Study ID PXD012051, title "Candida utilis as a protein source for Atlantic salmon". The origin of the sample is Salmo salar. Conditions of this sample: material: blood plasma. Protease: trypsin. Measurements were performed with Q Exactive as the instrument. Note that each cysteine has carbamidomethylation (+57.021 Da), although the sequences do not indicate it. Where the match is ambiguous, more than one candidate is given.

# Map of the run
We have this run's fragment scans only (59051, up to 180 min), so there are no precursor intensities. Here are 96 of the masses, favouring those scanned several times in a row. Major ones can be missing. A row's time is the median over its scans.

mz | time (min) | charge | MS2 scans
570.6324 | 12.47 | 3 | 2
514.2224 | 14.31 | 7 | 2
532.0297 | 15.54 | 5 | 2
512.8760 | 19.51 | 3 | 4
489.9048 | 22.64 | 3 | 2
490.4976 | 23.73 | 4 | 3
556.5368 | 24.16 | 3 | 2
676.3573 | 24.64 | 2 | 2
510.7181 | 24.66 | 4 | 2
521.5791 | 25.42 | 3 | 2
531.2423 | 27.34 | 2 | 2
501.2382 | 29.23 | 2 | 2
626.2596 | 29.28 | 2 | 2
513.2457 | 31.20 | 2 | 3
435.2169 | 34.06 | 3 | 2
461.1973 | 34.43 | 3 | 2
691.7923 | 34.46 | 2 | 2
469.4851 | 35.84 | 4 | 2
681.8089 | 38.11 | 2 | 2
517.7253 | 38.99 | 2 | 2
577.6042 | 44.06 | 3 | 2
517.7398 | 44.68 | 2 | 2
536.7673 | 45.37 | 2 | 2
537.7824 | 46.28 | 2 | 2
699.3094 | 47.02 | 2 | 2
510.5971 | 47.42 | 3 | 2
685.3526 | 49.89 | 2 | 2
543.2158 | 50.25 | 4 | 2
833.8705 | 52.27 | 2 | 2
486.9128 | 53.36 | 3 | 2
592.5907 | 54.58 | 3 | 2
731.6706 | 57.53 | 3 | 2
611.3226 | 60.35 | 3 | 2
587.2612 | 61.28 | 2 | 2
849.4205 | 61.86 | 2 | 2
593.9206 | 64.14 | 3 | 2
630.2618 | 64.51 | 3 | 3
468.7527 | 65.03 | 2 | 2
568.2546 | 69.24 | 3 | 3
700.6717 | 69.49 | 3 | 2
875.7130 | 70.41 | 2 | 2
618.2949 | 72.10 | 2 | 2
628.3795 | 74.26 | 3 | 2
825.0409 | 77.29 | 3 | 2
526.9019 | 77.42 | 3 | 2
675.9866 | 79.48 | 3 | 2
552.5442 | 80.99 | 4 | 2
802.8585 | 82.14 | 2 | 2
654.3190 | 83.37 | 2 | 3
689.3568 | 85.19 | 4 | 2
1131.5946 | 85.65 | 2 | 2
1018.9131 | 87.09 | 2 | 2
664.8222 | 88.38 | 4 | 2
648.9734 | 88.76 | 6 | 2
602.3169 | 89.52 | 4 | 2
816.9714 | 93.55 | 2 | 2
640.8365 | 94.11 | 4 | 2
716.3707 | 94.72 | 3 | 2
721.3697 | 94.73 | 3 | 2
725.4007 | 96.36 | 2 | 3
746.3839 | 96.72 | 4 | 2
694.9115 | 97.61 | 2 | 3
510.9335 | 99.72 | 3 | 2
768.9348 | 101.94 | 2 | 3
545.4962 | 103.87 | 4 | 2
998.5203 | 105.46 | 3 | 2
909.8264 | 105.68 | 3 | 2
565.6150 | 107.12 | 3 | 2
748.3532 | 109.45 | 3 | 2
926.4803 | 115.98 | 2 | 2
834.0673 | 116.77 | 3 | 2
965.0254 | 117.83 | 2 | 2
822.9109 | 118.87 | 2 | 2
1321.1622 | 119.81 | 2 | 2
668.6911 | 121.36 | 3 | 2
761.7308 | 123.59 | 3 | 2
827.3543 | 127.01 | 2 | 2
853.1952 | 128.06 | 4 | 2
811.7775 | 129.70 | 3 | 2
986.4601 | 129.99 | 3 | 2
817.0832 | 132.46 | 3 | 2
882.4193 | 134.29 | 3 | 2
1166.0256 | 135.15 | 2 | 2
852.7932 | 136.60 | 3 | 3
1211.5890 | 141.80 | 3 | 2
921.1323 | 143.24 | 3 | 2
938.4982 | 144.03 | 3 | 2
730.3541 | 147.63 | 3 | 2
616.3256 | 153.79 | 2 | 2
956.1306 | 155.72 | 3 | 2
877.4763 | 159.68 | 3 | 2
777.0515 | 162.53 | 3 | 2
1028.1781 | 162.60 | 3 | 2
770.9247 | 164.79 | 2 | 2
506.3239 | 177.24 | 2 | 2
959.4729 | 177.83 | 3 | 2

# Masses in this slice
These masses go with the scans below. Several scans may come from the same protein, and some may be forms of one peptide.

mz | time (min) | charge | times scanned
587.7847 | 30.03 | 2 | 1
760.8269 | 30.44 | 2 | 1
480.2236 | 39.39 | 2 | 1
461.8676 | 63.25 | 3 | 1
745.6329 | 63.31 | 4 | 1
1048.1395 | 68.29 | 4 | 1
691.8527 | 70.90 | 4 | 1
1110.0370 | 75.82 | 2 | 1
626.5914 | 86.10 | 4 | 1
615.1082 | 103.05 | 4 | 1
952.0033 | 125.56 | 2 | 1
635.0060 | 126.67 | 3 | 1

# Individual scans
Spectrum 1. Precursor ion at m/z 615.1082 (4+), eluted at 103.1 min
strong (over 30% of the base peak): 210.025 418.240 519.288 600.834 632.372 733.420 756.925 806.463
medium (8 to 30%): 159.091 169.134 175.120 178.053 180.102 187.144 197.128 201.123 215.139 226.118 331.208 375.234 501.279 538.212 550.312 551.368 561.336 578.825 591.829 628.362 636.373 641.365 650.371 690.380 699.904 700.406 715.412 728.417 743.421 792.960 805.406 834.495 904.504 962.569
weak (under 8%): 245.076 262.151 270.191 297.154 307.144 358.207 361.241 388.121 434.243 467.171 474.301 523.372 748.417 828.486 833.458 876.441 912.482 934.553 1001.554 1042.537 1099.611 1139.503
Peak annotations: y(1) 175.12, y(3) 331.21, y(4) 418.24, y(5) 519.29, y(6) 632.37, y(7) 733.42, b(2) 270.19, b(5) 551.37, b(7) 834.50, b(8) 962.57, b(9) 1099.61, b(9)^2+ 550.31, b(10)^2+ 600.83, b(11)^2+ 650.37, b(12)^2+ 699.90, b(13)^2+ 728.42, b(14)^2+ 756.93, b(15)^2+ 806.46, y(5)-H2O 501.28, y(7)-H2O 715.41, y(7)-H2O^2+ 358.21, y(8)-H2O 828.49, y(19)-H2O^2+ 1001.55, b(10)-H2O^2+ 591.83, b(11)-H2O^2+ 641.37, b(14)-NH3^2+ 748.42, b(17)-H2O^2+ 904.50, a(5) 523.37, int. LT-CO 187.14, int. LT-H2O 197.13, int. TV 201.12, int. LT 215.14, immonium W 159.09, b(12)^2+ iso1 700.41
First choice: LRAPLPWQHTVVGGVLTLTSVGR (99%)

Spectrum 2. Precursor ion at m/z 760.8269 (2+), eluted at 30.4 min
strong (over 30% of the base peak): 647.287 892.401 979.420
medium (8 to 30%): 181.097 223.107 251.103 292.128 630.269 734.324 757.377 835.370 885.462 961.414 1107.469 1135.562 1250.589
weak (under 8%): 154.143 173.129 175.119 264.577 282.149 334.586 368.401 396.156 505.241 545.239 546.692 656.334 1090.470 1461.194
Peak annotations: y(1) 175.12, y(5) 647.29, y(6) 734.32, y(7) 835.37, y(8) 892.40, y(9) 979.42, y(10) 1107.47, b(2) 251.10, y(5)-NH3 630.27, y(9)-H2O 961.41, y(10)-NH3 1090.47, y(10)-H2O^2+ 545.24, b(3)-H2O 396.16, a(2) 223.11, int. YQ 292.13
First choice: YSYQSGTSPTCNR (99%)

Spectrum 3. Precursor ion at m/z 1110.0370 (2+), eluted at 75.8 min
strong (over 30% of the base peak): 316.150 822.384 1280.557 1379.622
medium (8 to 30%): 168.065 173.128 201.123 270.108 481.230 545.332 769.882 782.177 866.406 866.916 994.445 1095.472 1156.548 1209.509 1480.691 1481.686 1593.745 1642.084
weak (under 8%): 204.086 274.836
Peak annotations: y(7) 822.38, y(9) 994.45, y(10) 1095.47, y(11) 1209.51, y(12) 1280.56, y(13) 1379.62, y(14) 1480.69, y(15) 1593.75, int. TV-CO 173.13, int. TV 201.12, int. GPD 270.11, y(14) iso1 1481.69
First choice: IGPDGSVLTVANTGN(+0.98)GNQGQYR (90%)

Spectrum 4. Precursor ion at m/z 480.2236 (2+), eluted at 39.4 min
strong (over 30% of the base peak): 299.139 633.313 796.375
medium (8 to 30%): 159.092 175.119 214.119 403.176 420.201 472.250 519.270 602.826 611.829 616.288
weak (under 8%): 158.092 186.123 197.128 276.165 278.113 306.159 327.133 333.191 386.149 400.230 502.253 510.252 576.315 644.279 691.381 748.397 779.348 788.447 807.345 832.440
Peak annotations: y(1) 175.12, y(2) 306.16, y(3) 420.20, y(4) 519.27, y(5) 633.31, y(6) 796.38, b(2) 327.13, y(1)-NH3 158.09, y(3)-NH3 403.18, y(5)-NH3 616.29, y(6)-NH3 779.35, a(2) 299.14, int. NV-CO 186.12, int. NV 214.12, int. YN 278.11
First choice: YYNVNMR (99%)

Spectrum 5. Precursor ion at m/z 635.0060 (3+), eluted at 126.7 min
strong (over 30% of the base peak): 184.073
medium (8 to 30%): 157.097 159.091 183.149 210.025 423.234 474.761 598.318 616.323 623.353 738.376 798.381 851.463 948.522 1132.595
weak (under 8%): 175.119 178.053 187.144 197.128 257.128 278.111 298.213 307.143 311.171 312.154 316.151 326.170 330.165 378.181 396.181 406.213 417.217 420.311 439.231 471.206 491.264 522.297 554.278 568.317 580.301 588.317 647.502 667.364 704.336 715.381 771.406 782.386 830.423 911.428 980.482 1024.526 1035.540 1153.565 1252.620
Peak annotations: y(1) 175.12, y(3) 423.23, y(4) 522.30, y(5) 623.35, y(6) 738.38, y(7) 851.46, y(8) 948.52, y(8)^2+ 474.76, y(9) 1035.54, y(10) 1132.60, b(3) 330.17, b(7) 771.41, y(3)-NH3 406.21, b(2)-H2O 197.13, b(3)-H2O 312.15, a(2) 187.14, int. TDV 316.15, int. PID 326.17, immonium W 159.09
First choice: ITDVWGVPSPIDTVFTR (99%)

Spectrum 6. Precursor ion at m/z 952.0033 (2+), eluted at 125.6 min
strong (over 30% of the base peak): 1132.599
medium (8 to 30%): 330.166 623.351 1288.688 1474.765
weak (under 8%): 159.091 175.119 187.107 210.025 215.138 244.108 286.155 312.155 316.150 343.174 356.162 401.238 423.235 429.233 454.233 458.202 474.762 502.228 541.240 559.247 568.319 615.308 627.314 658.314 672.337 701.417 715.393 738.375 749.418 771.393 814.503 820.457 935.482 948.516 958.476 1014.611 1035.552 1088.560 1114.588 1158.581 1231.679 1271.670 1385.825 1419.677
The same neutral mass as scan 5, in a different charge state. Shared peaks include that scan's y(1), y(3), y(5), y(6), y(8), y(8)^2+, y(9) and y(10).
Peak annotations: y(1) 175.12, y(3) 423.24, y(5) 623.35, y(6) 738.38, y(8) 948.52, y(8)^2+ 474.76, y(9) 1035.55, y(10) 1132.60, y(11) 1231.68, y(12) 1288.69, y(13) 1474.77, b(2) 215.14, b(3) 330.17, b(4) 429.23, b(5) 615.31, b(6) 672.34, y(10)-H2O 1114.59, y(12)-NH3 1271.67, b(3)-H2O 312.16, a(4) 401.24, int. WG 244.11, int. VW 286.16, int. TDV 316.15, int. VWG 343.17, int. DVWG 458.20, int. TDVW 502.23, immonium W 159.09
First choice: ITDVWGVPSPIDTVFTR (99%)

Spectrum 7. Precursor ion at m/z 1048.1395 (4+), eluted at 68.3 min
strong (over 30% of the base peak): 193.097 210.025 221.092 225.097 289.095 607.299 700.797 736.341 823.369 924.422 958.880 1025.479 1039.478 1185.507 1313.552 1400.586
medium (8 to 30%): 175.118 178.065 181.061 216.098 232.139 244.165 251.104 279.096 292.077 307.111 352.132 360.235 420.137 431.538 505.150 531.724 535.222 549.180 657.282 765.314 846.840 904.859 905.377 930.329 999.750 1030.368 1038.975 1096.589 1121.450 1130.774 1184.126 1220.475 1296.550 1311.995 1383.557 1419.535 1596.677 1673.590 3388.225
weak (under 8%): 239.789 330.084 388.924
Peak annotations: y(1) 175.12, y(2) 232.14, y(3) 360.24, y(5) 607.30, y(6) 736.34, y(7) 823.37, y(8) 924.42, y(9) 1025.48, y(10) 1185.51, y(11) 1313.55, y(11)^2+ 657.28, y(12) 1400.59, y(12)^2+ 700.80, y(13)^2+ 765.31, y(14)^2+ 846.84, b(2) 221.09, b(3) 352.13, y(11)-NH3 1296.55, y(12)-NH3 1383.56, a(2) 193.10, int. SQ 216.10, int. DY-CO 251.10, int. DY 279.10, int. CQ 289.10, int. MC 292.08, int. MCQ 420.14, int. CCID 549.18
First choice: GYMCQCDYDCLTHNECCIDYESQCTTSESCKGR with an M+2 precursor (80%); else GYMCQCDYDCLTHN(+0.98)ECCIDYESQCTTSESCKGR with an M+1 precursor (15%)
The 1 Da shift has two readings: isotope or deamidation.

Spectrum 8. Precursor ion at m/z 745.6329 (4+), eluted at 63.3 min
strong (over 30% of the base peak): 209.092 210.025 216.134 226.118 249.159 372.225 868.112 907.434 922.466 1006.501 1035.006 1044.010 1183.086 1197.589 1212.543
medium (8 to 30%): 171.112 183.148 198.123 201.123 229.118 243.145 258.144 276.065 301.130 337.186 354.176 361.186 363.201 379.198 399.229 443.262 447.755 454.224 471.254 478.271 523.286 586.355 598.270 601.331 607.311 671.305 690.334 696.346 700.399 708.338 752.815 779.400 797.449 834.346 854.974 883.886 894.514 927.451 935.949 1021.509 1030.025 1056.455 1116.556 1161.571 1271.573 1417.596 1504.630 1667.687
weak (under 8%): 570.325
Peak annotations: y(3) 372.23, y(4) 443.26, y(6) 601.33, y(7) 700.40, y(8) 797.45, y(8)^2+ 399.23, y(9) 894.51, y(9)^2+ 447.76, y(16)^2+ 854.97, y(16)^3+ 570.33, b(2) 216.13, b(3) 379.20, b(10) 1271.57, y(2)-NH3 258.14, b(2)-H2O 198.12, b(3)-H2O 361.19, b(17)-NH3^2+ 1035.01, int. PPVSAA 523.29
First choice: SKYYNVNMRDERPFIATPPVSAAPQK (90%)

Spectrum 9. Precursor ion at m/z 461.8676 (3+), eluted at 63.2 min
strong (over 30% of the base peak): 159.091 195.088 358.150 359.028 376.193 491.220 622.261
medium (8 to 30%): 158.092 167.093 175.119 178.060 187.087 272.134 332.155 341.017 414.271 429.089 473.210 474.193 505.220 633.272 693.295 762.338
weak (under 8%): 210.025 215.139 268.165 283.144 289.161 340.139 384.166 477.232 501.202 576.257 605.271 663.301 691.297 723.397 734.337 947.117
Peak annotations: y(1) 175.12, y(2) 289.16, y(3) 376.19, y(4) 491.22, y(5) 622.26, y(6) 693.30, b(2) 195.09, b(3) 358.15, b(4) 505.22, b(5) 691.30, b(6) 762.34, y(1)-NH3 158.09, y(2)-NH3 272.13, y(4)-H2O 473.21, y(4)-NH3 474.19, b(3)-H2O 340.14, a(2) 167.09, a(5) 663.30, a(6) 734.34, immonium W 159.09
First choice: GHYFWAMDSNR (99%)

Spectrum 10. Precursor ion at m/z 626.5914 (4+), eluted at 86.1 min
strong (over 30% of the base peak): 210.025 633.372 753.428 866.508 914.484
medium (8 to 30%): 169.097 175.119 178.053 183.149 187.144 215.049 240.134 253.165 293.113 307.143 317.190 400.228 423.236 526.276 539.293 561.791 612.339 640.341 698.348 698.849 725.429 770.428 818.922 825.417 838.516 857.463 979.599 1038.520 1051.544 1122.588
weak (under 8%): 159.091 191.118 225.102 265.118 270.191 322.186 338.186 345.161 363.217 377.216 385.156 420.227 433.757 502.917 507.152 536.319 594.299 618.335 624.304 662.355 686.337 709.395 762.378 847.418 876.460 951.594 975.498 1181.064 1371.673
Peak annotations: y(1) 175.12, y(2) 322.19, y(3) 423.24, y(4) 536.32, y(5) 633.37, y(5)^2+ 317.19, y(6) 770.43, y(7) 857.46, y(8) 914.48, y(9) 1051.54, y(9)^2+ 526.28, y(10) 1122.59, y(10)^2+ 561.79, y(11)^2+ 618.34, y(12)^2+ 698.35, y(13)^2+ 762.38, y(14)^2+ 818.92, b(2) 270.19, b(5) 539.29, b(6) 640.34, b(7) 753.43, b(7)^2+ 377.22, b(8) 866.51, b(8)^2+ 433.76, b(9) 979.60, y(7)-H2O^2+ 420.23, b(2)-NH3 253.17, b(18)-NH3^2+ 975.50, a(7) 725.43, a(8) 838.52, a(9) 951.59, int. CLA 345.16, y(12)^2+ iso1 698.85
First choice: LRPGDTLLLQCLAHGSHPITFR with an M+1 precursor (99%)

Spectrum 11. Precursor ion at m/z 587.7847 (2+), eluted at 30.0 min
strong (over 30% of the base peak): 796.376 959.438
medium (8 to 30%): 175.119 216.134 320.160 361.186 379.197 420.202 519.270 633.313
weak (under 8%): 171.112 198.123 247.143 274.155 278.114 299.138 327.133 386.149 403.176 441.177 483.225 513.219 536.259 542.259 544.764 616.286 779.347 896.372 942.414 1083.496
Compared with scan 4, this peptide measures about 215.12 Da heavier. Shared peaks include scan 4's y(1), y(3), y(4), y(5) and y(6). Moved by the same mass: scan 4's b(2) to 542.26 (b(4) here).
Peak annotations: y(1) 175.12, y(3) 420.20, y(4) 519.27, y(5) 633.31, y(6) 796.38, y(7) 959.44, b(2) 216.13, b(3) 379.20, b(4) 542.26, y(3)-NH3 403.18, y(5)-NH3 616.29, y(6)-NH3 779.35, y(7)-NH3 942.41, b(2)-H2O 198.12, b(3)-H2O 361.19, int. YN 278.11, int. YY-CO 299.14, int. YY 327.13, int. YYN 441.18
First choice: SKYYNVNMR (99%)

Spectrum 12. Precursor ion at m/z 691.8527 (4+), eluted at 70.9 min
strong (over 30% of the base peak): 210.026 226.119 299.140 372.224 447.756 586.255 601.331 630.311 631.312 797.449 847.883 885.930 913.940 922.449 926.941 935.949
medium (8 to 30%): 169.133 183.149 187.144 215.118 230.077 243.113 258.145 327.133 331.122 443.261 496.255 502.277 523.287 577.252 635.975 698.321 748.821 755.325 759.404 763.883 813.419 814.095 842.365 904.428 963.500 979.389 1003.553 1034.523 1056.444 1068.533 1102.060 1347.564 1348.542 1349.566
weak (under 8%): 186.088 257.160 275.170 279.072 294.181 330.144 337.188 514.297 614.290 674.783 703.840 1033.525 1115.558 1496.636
Relative to scan 8, this peptide measures about 215.12 Da lighter. Shared peaks include that scan's y(3), y(4), y(6), y(8) and y(9)^2+. Moved by the same mass: that scan's b(10) to 1056.44 (b(8) here).
Peak annotations: y(2) 275.17, y(3) 372.22, y(4) 443.26, y(5) 514.30, y(6) 601.33, y(8) 797.45, y(9)^2+ 447.76, y(22)^3+ 813.42, b(2) 327.13, b(8) 1056.44, b(15)^2+ 935.95, y(2)-H2O 257.16, y(2)-NH3 258.15, b(15)-H2O^2+ 926.94, a(2) 299.14, int. PPV 294.18, int. PPVSAA 523.29
First choice: YYNVNMRDERPFIATPPVSAAPQK (90%)

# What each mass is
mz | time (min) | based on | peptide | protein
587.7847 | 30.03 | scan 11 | SKYYNVNMR | Proteoglycan 4 isoform X1 (A0A1S3PA95)
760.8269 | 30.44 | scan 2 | YSYQSGTSPTCNR | Proteoglycan 4 isoform X1 (A0A1S3PA95)
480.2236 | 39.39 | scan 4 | YYNVNMR | Proteoglycan 4 isoform X1 (A0A1S3PA95)
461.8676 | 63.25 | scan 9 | GHYFWAMDSNR | Proteoglycan 4 isoform X1 (A0A1S3PA95)
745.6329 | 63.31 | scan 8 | SKYYNVNMRDERPFIATPPVSAAPQK | Proteoglycan 4 isoform X1 (A0A1S3PA95)
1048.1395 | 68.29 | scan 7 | GYMCQCDYDCLTHNECCIDYESQCTTSESCKGR with an M+2 precursor (uncertain) | Proteoglycan 4 isoform X1 (A0A1S3PA95)
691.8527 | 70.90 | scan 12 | YYNVNMRDERPFIATPPVSAAPQK | Proteoglycan 4 isoform X1 (A0A1S3PA95)
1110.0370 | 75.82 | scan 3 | IGPDGSVLTVANTGN(+0.98)GNQGQYR | Basement membrane-specific heparan sulfate proteoglycan core protein (A0ABM3CJF6)
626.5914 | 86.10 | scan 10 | LRPGDTLLLQCLAHGSHPITFR with an M+1 precursor | a variant or close relative of Basement membrane-specific heparan sulfate proteoglycan core protein (A0ABM3CJF6)
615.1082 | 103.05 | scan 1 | LRAPLPWQHTVVGGVLTLTSVGR | Basement membrane-specific heparan sulfate proteoglycan core protein (A0ABM3CJF6)
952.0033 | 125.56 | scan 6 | ITDVWGVPSPIDTVFTR | Proteoglycan 4 isoform X1 (A0A1S3PA95)
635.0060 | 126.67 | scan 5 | ITDVWGVPSPIDTVFTR | Proteoglycan 4 isoform X1 (A0A1S3PA95)

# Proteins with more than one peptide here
- Scans 1, 3 and 10: 3 peptides of Basement membrane-specific heparan sulfate proteoglycan core protein (LOC106592278, A0ABM3CJF6) or of its close relatives.
- Scans 2, 4, 5, 6, 7, 8, 9, 11 and 12: 8 peptides of Proteoglycan 4 isoform X1 (LOC106584136, A0A1S3PA95). These scans cover residues 35-67, 535-545, 553-569, 639-651 and 712-737 of its 756 residues.